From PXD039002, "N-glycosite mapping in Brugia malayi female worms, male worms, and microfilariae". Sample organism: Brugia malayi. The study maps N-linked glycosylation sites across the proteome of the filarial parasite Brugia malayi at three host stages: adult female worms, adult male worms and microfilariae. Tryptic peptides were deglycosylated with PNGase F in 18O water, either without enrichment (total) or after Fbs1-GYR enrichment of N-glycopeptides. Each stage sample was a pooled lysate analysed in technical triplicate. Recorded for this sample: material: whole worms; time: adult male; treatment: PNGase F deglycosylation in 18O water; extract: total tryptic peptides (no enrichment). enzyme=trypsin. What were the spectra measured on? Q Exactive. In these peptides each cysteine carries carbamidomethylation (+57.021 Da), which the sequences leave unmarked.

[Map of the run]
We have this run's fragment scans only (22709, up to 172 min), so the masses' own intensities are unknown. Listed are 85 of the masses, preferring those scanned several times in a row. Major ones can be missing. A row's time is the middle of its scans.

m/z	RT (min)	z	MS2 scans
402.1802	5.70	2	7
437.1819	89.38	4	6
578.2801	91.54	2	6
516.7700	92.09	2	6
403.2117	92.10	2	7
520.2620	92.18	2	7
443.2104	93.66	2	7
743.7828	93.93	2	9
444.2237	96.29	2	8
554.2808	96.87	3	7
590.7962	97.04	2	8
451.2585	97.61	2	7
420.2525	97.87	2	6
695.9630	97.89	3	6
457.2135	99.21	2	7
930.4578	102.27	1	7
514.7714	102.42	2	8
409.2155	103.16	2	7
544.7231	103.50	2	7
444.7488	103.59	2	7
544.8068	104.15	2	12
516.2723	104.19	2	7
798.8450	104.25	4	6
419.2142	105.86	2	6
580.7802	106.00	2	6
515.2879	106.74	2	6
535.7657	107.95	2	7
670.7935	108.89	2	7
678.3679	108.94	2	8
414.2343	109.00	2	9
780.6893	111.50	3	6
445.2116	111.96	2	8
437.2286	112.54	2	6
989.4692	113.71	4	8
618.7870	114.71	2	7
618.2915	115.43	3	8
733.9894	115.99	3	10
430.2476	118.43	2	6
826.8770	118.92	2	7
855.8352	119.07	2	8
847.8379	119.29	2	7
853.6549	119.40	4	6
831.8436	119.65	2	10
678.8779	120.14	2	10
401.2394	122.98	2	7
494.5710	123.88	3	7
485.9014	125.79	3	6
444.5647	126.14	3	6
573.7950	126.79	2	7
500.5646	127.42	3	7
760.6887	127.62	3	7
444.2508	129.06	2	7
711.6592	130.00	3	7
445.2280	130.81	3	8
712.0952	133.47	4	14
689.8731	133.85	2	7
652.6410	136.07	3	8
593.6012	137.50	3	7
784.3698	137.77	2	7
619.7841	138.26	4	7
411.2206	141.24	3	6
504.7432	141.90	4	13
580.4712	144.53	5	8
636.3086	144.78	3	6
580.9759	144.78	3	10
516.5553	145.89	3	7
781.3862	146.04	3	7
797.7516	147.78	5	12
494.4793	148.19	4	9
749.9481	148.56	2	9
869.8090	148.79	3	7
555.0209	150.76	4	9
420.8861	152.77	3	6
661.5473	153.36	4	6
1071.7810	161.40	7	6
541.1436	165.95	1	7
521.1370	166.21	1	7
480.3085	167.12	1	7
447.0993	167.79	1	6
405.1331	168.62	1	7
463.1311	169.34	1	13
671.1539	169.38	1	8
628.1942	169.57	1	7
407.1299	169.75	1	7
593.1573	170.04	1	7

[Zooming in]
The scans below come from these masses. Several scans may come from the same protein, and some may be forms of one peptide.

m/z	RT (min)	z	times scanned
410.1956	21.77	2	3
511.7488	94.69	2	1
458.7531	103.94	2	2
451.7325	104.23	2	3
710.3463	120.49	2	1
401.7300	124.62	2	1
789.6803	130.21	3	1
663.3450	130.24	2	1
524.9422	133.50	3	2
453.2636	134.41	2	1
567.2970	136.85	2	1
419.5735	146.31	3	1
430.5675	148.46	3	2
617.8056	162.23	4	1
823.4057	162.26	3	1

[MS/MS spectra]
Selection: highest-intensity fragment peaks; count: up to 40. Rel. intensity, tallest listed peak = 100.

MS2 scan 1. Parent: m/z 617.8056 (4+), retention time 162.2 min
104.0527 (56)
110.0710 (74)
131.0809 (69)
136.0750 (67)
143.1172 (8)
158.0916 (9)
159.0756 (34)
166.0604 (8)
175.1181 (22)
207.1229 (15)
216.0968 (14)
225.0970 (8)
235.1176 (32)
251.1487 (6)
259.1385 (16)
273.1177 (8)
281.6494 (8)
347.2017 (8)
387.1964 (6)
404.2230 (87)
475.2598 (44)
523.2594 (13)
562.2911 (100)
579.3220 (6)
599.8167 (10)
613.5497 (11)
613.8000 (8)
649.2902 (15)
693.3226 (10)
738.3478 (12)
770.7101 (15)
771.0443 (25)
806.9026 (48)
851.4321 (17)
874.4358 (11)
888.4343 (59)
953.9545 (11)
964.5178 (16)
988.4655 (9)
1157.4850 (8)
Plausible peptides:
1) SAGGIHSAGILPHLGEDYMSAGATR (prob. 99%)
Source protein: Major antigen (Bma-lfi-1.2, A0A4E9EQ38)
Peak assignments: 104.0527 [M immonium] | 110.0710 [H immonium] | 131.0809 [a(2)] | 136.0750 [Y immonium] | 158.0916 [y(1)-NH3] | 159.0756 [b(2)] | 175.1181 [y(1)] | 207.1229 [internal-PH-CO] | 216.0968 [b(3)] | 225.0970 [internal-HS] | 235.1176 [internal-PH] | 251.1487 [internal-IH] | 259.1385 [y(2)-NH3] | 273.1177 [b(4)] | 281.6494 [y(6)(2+)] | 347.2017 [y(3)] | 387.1964 [y(4)-NH3] | 404.2230 [y(4)] | 475.2598 [y(5)] | 523.2594 [b(6)] | 562.2911 [y(6)] | 599.8167 [b(13)(2+)] | 613.5497 [prec-NH3(4+)] | 613.8000 [prec-NH3(4+) 13C] | 649.2902 [internal-PHLGED] | 738.3478 [b(9)] | 770.7101 [y(23)(3+)] | 771.0443 [y(23)(3+) 13C] | 806.9026 [b(17)(2+)] | 851.4321 [b(10)] | 888.4343 [b(18)(2+)] | 953.9545 [b(19)(2+)] | 964.5178 [b(11)] | 988.4655 [b(20)-H2O(2+)] | 1157.4850 [y(11)]

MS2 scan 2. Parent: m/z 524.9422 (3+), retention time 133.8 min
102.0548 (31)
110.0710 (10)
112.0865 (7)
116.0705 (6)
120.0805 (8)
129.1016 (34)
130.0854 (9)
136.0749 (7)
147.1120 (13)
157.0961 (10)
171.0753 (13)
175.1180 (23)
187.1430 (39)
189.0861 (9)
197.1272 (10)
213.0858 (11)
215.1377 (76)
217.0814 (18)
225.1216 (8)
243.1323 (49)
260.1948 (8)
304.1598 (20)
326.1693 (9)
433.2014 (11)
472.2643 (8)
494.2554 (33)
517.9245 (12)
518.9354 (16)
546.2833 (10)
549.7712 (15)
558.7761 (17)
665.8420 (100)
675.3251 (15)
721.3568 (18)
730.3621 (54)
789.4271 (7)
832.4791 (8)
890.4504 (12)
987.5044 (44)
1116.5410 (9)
Plausible peptides:
1) IETLEPSKEIEER (prob. 99%)
Source protein: Major antigen (Bma-lfi-1.2, A0A4E9EQ38)
Peak assignments: 102.0548 [E immonium] | 112.0865 [R-NH3 immonium] | 175.1180 [y(1)] | 215.1377 [a(2)] | 225.1216 [b(2)-H2O] | 243.1323 [b(2)] | 304.1598 [y(2)] | 326.1693 [b(3)-H2O] | 433.2014 [y(3)] | 494.2554 [y(8)(2+)] | 518.9354 [prec-H2O(3+)] | 546.2833 [y(4)] | 549.7712 [y(9)-H2O(2+)] | 558.7761 [y(9)(2+)] | 665.8420 [y(11)(2+)] | 675.3251 [y(5)] | 721.3568 [y(12)-H2O(2+)] | 730.3621 [y(12)(2+)] | 890.4504 [y(7)] | 987.5044 [y(8)] | 1116.5410 [y(9)]

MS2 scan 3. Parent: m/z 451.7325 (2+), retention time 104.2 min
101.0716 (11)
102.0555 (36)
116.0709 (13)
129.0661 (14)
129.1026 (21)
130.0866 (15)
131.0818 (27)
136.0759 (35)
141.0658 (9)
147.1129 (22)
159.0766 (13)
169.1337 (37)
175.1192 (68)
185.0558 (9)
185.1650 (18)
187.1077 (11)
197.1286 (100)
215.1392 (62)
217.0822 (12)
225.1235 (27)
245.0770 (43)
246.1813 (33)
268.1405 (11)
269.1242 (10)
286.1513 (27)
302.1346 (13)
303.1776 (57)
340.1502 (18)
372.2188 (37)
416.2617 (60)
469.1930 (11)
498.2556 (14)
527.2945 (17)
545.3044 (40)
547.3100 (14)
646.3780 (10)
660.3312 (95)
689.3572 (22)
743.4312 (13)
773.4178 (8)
Plausible peptides:
1) ELDEIQR (prob. 99%)
Source protein: Major antigen (Bma-lfi-1.2, A0A4E9EQ38)
Peak assignments: 101.0716 [Q immonium] | 102.0555 [a(1)] | 175.1192 [y(1)] | 215.1392 [a(2)] | 217.0822 [internal-DE-CO] | 225.1235 [b(2)-H2O] | 245.0770 [internal-DE] | 286.1513 [y(2)-NH3] | 303.1776 [y(2)] | 340.1502 [b(3)-H2O] | 416.2617 [y(3)] | 469.1930 [b(4)-H2O] | 527.2945 [y(4)-H2O] | 545.3044 [y(4)] | 660.3312 [y(5)] | 773.4178 [y(6)]

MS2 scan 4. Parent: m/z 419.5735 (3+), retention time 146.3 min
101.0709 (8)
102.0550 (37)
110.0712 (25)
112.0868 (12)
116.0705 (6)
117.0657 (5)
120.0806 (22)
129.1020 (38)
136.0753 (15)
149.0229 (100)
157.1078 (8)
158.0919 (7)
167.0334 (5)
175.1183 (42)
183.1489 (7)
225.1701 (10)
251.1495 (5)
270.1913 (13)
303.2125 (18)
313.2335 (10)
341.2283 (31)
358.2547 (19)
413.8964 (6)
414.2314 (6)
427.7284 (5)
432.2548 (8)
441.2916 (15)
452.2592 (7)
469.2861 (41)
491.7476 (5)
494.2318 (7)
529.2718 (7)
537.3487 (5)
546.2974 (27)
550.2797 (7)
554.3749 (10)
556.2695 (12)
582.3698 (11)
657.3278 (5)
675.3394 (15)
Plausible peptides:
1) RLAQLENEKR (prob. 99%)
Source protein: Major antigen (Bma-lfi-1.2, A0A4E9EQ38)
Peak assignments: 101.0709 [Q immonium] | 102.0550 [E immonium] | 112.0868 [R-NH3 immonium] | 157.1078 [y(1)-H2O] | 158.0919 [y(1)-NH3] | 175.1183 [y(1)] | 270.1913 [b(2)] | 303.2125 [y(2)] | 313.2335 [a(3)] | 341.2283 [b(3)] | 413.8964 [prec-NH3(3+)] | 414.2314 [prec-NH3(3+) 13C] | 432.2548 [y(3)] | 441.2916 [a(4)] | 452.2592 [b(4)-NH3] | 469.2861 [b(4)] | 529.2718 [y(4)-NH3] | 546.2974 [y(4)] | 554.3749 [a(5)] | 582.3698 [b(5)] | 657.3278 [y(5)-H2O] | 675.3394 [y(5)]

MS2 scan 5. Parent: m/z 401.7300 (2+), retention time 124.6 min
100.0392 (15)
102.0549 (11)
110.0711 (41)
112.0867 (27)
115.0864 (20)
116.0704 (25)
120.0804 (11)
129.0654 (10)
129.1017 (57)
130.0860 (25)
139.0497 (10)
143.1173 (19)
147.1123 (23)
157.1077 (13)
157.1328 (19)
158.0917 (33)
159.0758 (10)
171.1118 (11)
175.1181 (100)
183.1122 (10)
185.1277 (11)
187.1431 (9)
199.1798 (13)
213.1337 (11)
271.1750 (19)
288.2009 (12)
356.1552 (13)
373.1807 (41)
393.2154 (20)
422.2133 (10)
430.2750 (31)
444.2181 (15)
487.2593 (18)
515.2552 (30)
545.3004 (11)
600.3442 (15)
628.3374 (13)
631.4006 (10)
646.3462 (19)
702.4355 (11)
Plausible peptides:
1) RTDAAIR (prob. 99%)
Source protein: Major antigen (Bma-lfi-1.2, A0A4E9EQ38)
Peak assignments: 112.0867 [R-NH3 immonium] | 157.1077 [y(1)-H2O] | 157.1328 [internal-AI-CO] | 158.0917 [y(1)-NH3] | 175.1181 [y(1)] | 185.1277 [internal-AI] | 271.1750 [y(2)-NH3] | 288.2009 [y(2)] | 356.1552 [b(3)-NH3] | 373.1807 [b(3)] | 393.2154 [prec-NH3(2+)] | 430.2750 [y(4)] | 444.2181 [b(4)] | 487.2593 [a(5)] | 515.2552 [b(5)] | 545.3004 [y(5)] | 600.3442 [a(6)] | 628.3374 [b(6)] | 646.3462 [y(6)]

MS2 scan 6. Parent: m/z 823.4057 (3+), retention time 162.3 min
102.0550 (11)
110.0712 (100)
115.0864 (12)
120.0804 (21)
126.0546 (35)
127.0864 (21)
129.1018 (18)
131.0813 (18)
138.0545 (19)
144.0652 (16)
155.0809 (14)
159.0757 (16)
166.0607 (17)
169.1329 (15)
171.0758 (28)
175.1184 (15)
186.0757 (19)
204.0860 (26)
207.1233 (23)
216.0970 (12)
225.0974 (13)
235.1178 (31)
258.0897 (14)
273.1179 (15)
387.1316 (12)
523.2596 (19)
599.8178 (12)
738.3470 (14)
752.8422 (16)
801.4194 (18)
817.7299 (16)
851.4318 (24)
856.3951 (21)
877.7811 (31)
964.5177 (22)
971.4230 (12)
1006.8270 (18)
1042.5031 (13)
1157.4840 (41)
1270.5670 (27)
Same neutral mass as scan 1, in a different charge state and at about the same time. Shared peaks include scan 1's b(4), b(6), b(9), b(10), b(11), b(13)(2+), y(1) and y(11).
Plausible peptides:
1) SAGGIHSAGILPHLGEDYMSAGATR (prob. 99%)
Source protein: Major antigen (Bma-lfi-1.2, A0A4E9EQ38)
Peak assignments: 102.0550 [E immonium] | 110.0712 [H immonium] | 131.0813 [a(2)] | 159.0757 [b(2)] | 175.1184 [y(1)] | 207.1233 [internal-PH-CO] | 216.0970 [b(3)] | 225.0974 [internal-HS] | 235.1178 [internal-PH] | 273.1179 [b(4)] | 523.2596 [b(6)] | 599.8178 [b(13)(2+)] | 738.3470 [b(9)] | 752.8422 [y(14)(2+)] | 817.7299 [prec-NH3(3+)] | 851.4318 [b(10)] | 856.3951 [y(8)] | 964.5177 [b(11)] | 971.4230 [y(9)] | 1157.4840 [y(11)] | 1270.5670 [y(12)]

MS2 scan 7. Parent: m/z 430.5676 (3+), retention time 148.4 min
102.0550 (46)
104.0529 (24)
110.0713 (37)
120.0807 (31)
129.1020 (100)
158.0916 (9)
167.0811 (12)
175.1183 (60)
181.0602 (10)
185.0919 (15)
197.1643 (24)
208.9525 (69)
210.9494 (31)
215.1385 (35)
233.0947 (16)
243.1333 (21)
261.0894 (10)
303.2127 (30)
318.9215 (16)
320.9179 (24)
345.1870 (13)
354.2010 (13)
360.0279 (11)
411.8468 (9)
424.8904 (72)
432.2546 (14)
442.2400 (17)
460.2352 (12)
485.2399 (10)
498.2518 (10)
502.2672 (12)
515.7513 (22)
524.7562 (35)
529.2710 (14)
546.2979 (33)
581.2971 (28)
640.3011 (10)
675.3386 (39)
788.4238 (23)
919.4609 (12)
Plausible peptides:
1) KIEMLENEKR (prob. 99%)
Source protein: Major antigen (Bma-lfi-1.2, A0A4E9EQ38)
Peak assignments: 102.0550 [E immonium] | 104.0529 [M immonium] | 158.0916 [y(1)-NH3] | 175.1183 [y(1)] | 215.1385 [internal-IE-CO] | 233.0947 [internal-EM-CO] | 243.1333 [internal-IE] | 261.0894 [internal-EM] | 303.2127 [y(2)] | 354.2010 [b(3)-NH3] | 424.8904 [prec-NH3(3+)] | 432.2546 [y(3)] | 460.2352 [y(7)(2+)] | 485.2399 [b(4)-NH3] | 502.2672 [b(4)] | 515.7513 [y(8)-H2O(2+)] | 524.7562 [y(8)(2+)] | 529.2710 [y(4)-NH3] | 546.2979 [y(4)] | 581.2971 [y(9)(2+)] | 675.3386 [y(5)] | 788.4238 [y(6)] | 919.4609 [y(7)]

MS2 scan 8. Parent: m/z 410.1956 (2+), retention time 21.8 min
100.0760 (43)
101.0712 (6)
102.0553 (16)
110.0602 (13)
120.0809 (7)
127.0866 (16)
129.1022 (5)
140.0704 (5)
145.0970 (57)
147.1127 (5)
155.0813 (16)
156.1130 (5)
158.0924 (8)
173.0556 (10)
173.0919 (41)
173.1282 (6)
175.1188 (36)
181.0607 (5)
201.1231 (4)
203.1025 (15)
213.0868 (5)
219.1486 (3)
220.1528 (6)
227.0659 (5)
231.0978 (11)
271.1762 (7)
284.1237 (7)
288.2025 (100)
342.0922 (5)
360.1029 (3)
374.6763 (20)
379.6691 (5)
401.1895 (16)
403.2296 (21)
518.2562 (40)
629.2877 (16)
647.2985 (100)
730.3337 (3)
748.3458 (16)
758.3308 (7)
Plausible peptides:
1) ATEDDLR (prob. 99%)
Source protein: Major antigen (Bma-lfi-1.2, A0A4E9EQ38)
Peak assignments: 102.0553 [E immonium] | 145.0970 [a(2)] | 155.0813 [b(2)-H2O] | 158.0924 [y(1)-NH3] | 173.0919 [b(2)] | 175.1188 [y(1)] | 203.1025 [internal-TE-CO] | 213.0868 [internal-TE-H2O] | 231.0978 [internal-TE] | 271.1762 [y(2)-NH3] | 284.1237 [b(3)-H2O] | 288.2025 [y(2)] | 342.0922 [internal-EDD-H2O] | 360.1029 [internal-EDD] | 374.6763 [y(6)(2+)] | 401.1895 [prec-H2O(2+)] | 403.2296 [y(3)] | 518.2562 [y(4)] | 629.2877 [y(5)-H2O] | 647.2985 [y(5)] | 730.3337 [y(6)-H2O] | 748.3458 [y(6)]

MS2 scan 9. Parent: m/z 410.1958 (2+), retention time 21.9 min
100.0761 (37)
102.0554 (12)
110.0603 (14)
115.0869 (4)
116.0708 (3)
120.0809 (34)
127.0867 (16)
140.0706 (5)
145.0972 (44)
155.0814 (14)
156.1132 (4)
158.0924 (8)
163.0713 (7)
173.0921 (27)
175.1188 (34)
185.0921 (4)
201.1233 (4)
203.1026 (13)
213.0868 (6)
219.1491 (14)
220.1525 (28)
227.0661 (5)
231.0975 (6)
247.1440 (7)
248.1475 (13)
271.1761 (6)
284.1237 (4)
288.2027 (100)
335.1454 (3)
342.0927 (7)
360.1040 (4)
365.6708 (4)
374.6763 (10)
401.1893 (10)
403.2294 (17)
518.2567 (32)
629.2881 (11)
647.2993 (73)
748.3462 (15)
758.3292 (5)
Same precursor as scan 8 and at about the same time. Recurring here: that scan's b(2), y(1), y(2), y(3), y(4), y(5), y(6) and y(6)(2+).
Plausible peptides:
1) ATEDDLR (prob. 99%)
Source protein: Major antigen (Bma-lfi-1.2, A0A4E9EQ38)
Peak assignments: 102.0554 [E immonium] | 145.0972 [a(2)] | 155.0814 [b(2)-H2O] | 158.0924 [y(1)-NH3] | 173.0921 [b(2)] | 175.1188 [y(1)] | 203.1026 [internal-TE-CO] | 213.0868 [internal-TE-H2O] | 231.0975 [internal-TE] | 271.1761 [y(2)-NH3] | 284.1237 [b(3)-H2O] | 288.2027 [y(2)] | 342.0927 [internal-EDD-H2O] | 360.1040 [internal-EDD] | 365.6708 [y(6)-H2O(2+)] | 374.6763 [y(6)(2+)] | 401.1893 [prec-H2O(2+)] | 403.2294 [y(3)] | 518.2567 [y(4)] | 629.2881 [y(5)-H2O] | 647.2993 [y(5)] | 748.3462 [y(6)]

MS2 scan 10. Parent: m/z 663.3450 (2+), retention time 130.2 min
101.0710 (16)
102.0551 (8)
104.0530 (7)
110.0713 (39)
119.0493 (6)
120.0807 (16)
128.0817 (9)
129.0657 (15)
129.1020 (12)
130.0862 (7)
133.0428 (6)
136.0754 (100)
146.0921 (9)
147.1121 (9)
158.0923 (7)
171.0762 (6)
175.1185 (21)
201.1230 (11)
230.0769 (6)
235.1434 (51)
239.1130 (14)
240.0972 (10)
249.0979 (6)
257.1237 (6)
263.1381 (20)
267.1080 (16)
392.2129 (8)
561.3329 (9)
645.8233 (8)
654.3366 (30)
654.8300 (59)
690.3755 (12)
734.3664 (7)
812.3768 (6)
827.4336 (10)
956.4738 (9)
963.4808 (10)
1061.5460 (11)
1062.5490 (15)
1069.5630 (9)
Plausible peptides:
1) QQLEHELTTAR (prob. 99%)
Source protein: Major antigen (Bma-lfi-1.2, A0A4E9EQ38)
Peak assignments: 101.0710 [a(1)] | 102.0551 [E immonium] | 110.0713 [H immonium] | 158.0923 [y(1)-NH3] | 175.1185 [y(1)] | 239.1130 [b(2)-H2O] | 240.0972 [b(2)-NH3] | 257.1237 [b(2)] | 561.3329 [y(5)] | 654.3366 [prec-H2O(2+)] | 654.8300 [prec-NH3(2+)] | 690.3755 [y(6)] | 827.4336 [y(7)] | 956.4738 [y(8)] | 1069.5630 [y(9)]

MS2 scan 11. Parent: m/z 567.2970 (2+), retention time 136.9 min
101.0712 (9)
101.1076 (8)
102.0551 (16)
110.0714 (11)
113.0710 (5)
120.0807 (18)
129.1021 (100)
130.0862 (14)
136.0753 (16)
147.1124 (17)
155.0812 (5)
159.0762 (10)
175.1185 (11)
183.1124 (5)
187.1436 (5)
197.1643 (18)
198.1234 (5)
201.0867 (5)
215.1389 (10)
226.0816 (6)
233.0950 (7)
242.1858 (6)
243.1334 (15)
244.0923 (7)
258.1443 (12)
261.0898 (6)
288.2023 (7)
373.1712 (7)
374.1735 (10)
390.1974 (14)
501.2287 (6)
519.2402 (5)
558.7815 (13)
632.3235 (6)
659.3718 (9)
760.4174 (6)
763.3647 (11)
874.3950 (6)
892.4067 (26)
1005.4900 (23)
Relative to scan 7, this peptide measures about 156.10 Da lighter. Moved by the same mass: that scan's y(2) to 147.1124 (y(1) here), y(4) to 390.1974 (y(3) here), y(5) to 519.2402 (y(4) here), y(6) to 632.3235 (y(5) here), y(7) to 763.3647 (y(6) here).
Plausible peptides:
1) KIEMLENEK (prob. 99%)
Source protein: Major antigen (Bma-lfi-1.2, A0A4E9EQ38)
Peak assignments: 101.1076 [a(1)] | 102.0551 [E immonium] | 129.1021 [y(1)-H2O] | 130.0862 [y(1)-NH3] | 147.1124 [y(1)] | 242.1858 [b(2)] | 258.1443 [y(2)-H2O] | 373.1712 [y(3)-NH3] | 374.1735 [internal-IEM] | 390.1974 [y(3)] | 501.2287 [y(4)-H2O] | 519.2402 [y(4)] | 558.7815 [prec-NH3(2+)] | 632.3235 [y(5)] | 763.3647 [y(6)] | 874.3950 [y(7)-H2O] | 892.4067 [y(7)] | 1005.4900 [y(8)]

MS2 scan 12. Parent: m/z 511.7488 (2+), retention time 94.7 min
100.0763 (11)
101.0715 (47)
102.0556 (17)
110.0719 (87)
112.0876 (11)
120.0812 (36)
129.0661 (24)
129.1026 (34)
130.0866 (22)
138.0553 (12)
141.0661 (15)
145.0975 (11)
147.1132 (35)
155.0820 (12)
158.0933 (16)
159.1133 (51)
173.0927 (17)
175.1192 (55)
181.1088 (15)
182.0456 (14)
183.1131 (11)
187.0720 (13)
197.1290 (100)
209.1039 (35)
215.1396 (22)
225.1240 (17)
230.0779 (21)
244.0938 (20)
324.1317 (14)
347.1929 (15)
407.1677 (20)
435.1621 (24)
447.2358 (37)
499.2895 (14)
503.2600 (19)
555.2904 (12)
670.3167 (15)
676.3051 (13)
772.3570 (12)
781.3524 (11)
Plausible peptides:
1) (-17.03)-QLQDAHAEK (prob. 99%)
Source protein: Major antigen (Bma-lfi-1.2, A0A4E9EQ38)
Peak assignments: 101.0715 [Q immonium] | 102.0556 [E immonium] | 110.0719 [H immonium] | 129.1026 [y(1)-H2O] | 130.0866 [y(1)-NH3] | 147.1132 [y(1)] | 197.1290 [a(2)] | 225.1240 [b(2)] | 324.1317 [internal-DAH] | 347.1929 [y(3)] | 555.2904 [y(5)] | 670.3167 [y(6)] | 676.3051 [b(6)] | 781.3524 [y(7)-NH3]

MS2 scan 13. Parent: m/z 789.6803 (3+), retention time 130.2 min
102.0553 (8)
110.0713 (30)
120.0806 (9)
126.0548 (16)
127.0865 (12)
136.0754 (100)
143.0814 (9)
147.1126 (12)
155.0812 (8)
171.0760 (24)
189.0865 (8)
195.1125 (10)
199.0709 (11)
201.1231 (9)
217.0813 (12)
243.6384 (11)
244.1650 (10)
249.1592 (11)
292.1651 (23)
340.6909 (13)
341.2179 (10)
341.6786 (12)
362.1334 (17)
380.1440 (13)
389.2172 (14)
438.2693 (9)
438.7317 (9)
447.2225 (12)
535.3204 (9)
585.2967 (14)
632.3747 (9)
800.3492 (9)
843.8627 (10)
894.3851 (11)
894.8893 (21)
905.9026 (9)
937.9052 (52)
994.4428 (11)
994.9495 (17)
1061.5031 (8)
Plausible peptides:
1) ESYISTSSSYHPSM(+15.99)VGSTTSDK (prob. 90%)
Source protein: Major antigen (Bma-lfi-1.2, A0A4E9EQ38)
Peak assignments: 102.0553 [a(1)] | 110.0713 [H immonium] | 136.0754 [Y immonium] | 147.1126 [y(1)] | 189.0865 [a(2)] | 199.0709 [b(2)-H2O] | 201.1231 [internal-IS] | 217.0813 [b(2)] | 362.1334 [b(3)-H2O] | 380.1440 [b(3)] | 800.3492 [y(15)(2+)] | 843.8627 [y(16)(2+)] | 894.3851 [y(17)(2+)] | 894.8893 [y(17)(2+) 13C] | 905.9026 [y(18)-CH4SO(2+)] | 937.9052 [y(18)(2+)] | 994.4428 [y(19)(2+)] | 994.9495 [y(19)(2+) 13C] | 1061.5031 [y(11)-CH4SO]

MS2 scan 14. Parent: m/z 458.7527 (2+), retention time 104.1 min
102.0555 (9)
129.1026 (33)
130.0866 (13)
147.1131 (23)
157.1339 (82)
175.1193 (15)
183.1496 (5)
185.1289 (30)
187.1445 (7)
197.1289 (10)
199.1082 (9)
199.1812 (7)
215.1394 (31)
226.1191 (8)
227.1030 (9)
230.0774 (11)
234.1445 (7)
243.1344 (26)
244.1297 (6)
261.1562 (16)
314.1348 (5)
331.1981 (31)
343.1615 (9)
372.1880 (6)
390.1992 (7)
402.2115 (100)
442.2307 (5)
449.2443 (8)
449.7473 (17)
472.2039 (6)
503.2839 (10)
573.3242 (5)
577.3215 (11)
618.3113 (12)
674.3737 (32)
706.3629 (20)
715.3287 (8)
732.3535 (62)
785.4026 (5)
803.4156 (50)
Against scan 2, this peptide measures about 656.31 Da lighter. The peaks in common include that scan's b(2). Shifted by that mass, divided by the ion's charge: that scan's y(8) to 331.1981 (y(3) here), y(12)(2+) to 402.2115 (y(7)(2+) here).
Plausible peptides:
1) IETLEPSK (prob. 99%)
Source protein: Major antigen (Bma-lfi-1.2, A0A4E9EQ38)
Peak assignments: 102.0555 [E immonium] | 129.1026 [y(1)-H2O] | 130.0866 [y(1)-NH3] | 147.1131 [y(1)] | 199.1082 [internal-EP-CO] | 215.1394 [a(2)] | 227.1030 [internal-EP] | 234.1445 [y(2)] | 243.1344 [b(2)] | 314.1348 [internal-EPS] | 331.1981 [y(3)] | 402.2115 [y(7)(2+)] | 442.2307 [y(4)-H2O] | 449.7473 [prec-H2O(2+)] | 573.3242 [y(5)] | 674.3737 [y(6)] | 785.4026 [y(7)-H2O] | 803.4156 [y(7)]
Likely also present: ALNDLENK (2+), giving 185.1289 [b(2)] | 261.1562 [y(2)] | 390.1992 [y(3)] | 503.2839 [y(4)] | 618.3113 [y(5)] | 732.3535 [y(6)]

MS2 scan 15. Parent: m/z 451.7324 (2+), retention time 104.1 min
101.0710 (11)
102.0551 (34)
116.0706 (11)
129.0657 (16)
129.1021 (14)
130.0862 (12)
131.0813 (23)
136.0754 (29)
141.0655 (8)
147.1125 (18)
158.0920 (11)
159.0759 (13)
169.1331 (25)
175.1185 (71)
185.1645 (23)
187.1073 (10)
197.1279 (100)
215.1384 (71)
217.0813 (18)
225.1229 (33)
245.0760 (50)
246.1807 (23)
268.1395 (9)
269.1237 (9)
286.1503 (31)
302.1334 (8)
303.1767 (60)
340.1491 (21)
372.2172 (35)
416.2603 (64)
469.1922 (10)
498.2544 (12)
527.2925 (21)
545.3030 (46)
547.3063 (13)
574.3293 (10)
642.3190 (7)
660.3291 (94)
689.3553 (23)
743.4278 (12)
Same precursor as scan 3 and at about the same time. Shared peaks include scan 3's y(1), y(2), y(3), y(4) and y(5).
Plausible peptides:
1) ELDEIQR (prob. 99%)
Source protein: Major antigen (Bma-lfi-1.2, A0A4E9EQ38)
Peak assignments: 101.0710 [Q immonium] | 102.0551 [a(1)] | 158.0920 [y(1)-NH3] | 175.1185 [y(1)] | 215.1384 [a(2)] | 217.0813 [internal-DE-CO] | 225.1229 [b(2)-H2O] | 245.0760 [internal-DE] | 286.1503 [y(2)-NH3] | 303.1767 [y(2)] | 340.1491 [b(3)-H2O] | 416.2603 [y(3)] | 469.1922 [b(4)-H2O] | 527.2925 [y(4)-H2O] | 545.3030 [y(4)] | 642.3190 [y(5)-H2O] | 660.3291 [y(5)]

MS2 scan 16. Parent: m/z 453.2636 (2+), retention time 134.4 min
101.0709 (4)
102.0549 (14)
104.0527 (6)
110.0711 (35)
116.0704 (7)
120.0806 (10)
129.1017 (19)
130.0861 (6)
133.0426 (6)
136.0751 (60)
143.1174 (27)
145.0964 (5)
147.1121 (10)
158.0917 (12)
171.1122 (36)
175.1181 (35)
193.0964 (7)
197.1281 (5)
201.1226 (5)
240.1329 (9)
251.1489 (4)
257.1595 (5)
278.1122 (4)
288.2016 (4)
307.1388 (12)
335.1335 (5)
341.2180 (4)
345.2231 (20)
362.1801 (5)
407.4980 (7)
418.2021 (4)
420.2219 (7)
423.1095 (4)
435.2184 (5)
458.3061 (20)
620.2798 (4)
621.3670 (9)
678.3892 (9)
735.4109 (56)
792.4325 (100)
Plausible peptides:
1) LGGGYLGLR (prob. 99%)
Source protein: Major antigen (Bma-lfi-1.2, A0A4E9EQ38)
Peak assignments: 136.0751 [Y immonium] | 143.1174 [a(2)] | 158.0917 [y(1)-NH3] | 171.1122 [b(2)] | 175.1181 [y(1)] | 278.1122 [internal-GGY] | 288.2016 [y(2)] | 335.1335 [internal-GGGY] | 345.2231 [y(3)] | 458.3061 [y(4)] | 621.3670 [y(5)] | 678.3892 [y(6)] | 735.4109 [y(7)] | 792.4325 [y(8)]

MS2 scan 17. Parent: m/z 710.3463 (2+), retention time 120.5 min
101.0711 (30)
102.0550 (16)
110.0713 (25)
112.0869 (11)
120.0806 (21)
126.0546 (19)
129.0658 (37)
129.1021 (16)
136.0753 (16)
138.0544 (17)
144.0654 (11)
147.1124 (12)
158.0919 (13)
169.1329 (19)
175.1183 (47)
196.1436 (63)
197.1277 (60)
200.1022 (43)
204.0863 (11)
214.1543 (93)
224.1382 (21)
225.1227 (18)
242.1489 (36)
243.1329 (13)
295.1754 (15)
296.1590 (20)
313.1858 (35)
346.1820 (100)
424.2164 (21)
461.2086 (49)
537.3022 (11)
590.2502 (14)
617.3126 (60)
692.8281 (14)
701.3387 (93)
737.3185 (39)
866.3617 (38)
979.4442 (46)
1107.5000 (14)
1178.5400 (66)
Plausible peptides:
1) QIAQLEFEN(+0.98)GNR (prob. 98%)
Source protein: Major antigen (Bma-lfi-1.2, A0A4E9EQ38)
Peak assignments: 101.0711 [a(1)] | 102.0550 [E immonium] | 112.0869 [R-NH3 immonium] | 120.0806 [F immonium] | 158.0919 [y(1)-NH3] | 175.1183 [y(1)] | 200.1022 [internal-AQ] | 214.1543 [a(2)] | 224.1382 [b(2)-H2O] | 225.1227 [b(2)-NH3] | 242.1489 [b(2)] | 243.1329 [internal-LE] | 295.1754 [b(3)-H2O] | 296.1590 [b(3)-NH3] | 313.1858 [b(3)] | 346.1820 [y(3)] | 424.2164 [b(4)-NH3] | 461.2086 [y(4)] | 537.3022 [b(5)-NH3] | 590.2502 [y(5)] | 701.3387 [prec-H2O(2+)] | 737.3185 [y(6)] | 866.3617 [y(7)] | 979.4442 [y(8)] | 1107.5000 [y(9)] | 1178.5400 [y(10)]

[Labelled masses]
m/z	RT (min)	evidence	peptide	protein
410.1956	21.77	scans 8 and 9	ATEDDLR	Bma-lfi-1.2
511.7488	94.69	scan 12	(-17.03)-QLQDAHAEK	Bma-lfi-1.2
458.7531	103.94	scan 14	IETLEPSK	Bma-lfi-1.2
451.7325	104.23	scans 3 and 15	ELDEIQR	Bma-lfi-1.2
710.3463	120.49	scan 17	QIAQLEFEN(+0.98)GNR	Bma-lfi-1.2
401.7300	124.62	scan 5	RTDAAIR	Bma-lfi-1.2
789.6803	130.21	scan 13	ESYISTSSSYHPSM(+15.99)VGSTTSDK	Bma-lfi-1.2
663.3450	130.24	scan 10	QQLEHELTTAR	Bma-lfi-1.2
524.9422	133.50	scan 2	IETLEPSKEIEER	Bma-lfi-1.2
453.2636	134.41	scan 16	LGGGYLGLR	Bma-lfi-1.2
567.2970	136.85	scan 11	KIEMLENEK	Bma-lfi-1.2
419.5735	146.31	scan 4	RLAQLENEKR	Bma-lfi-1.2
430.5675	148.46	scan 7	KIEMLENEKR	Bma-lfi-1.2
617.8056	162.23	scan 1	SAGGIHSAGILPHLGEDYMSAGATR	Bma-lfi-1.2
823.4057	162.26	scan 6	SAGGIHSAGILPHLGEDYMSAGATR	Bma-lfi-1.2

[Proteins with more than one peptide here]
- Scans 1, 2, 3, 4, 5, 6, 7, 8, 9, 10, 11, 12, 13, 14, 15, 16 and 17: 14 peptides of Major antigen (Bma-lfi-1.2, A0A4E9EQ38). These scans cover residues 1794-1804, 1827-1835, 1854-1860, 1876-1892, 1911-1927, 1960-1971, 2048-2081, 2110-2131 and 2134-2146 of its 2163 residues.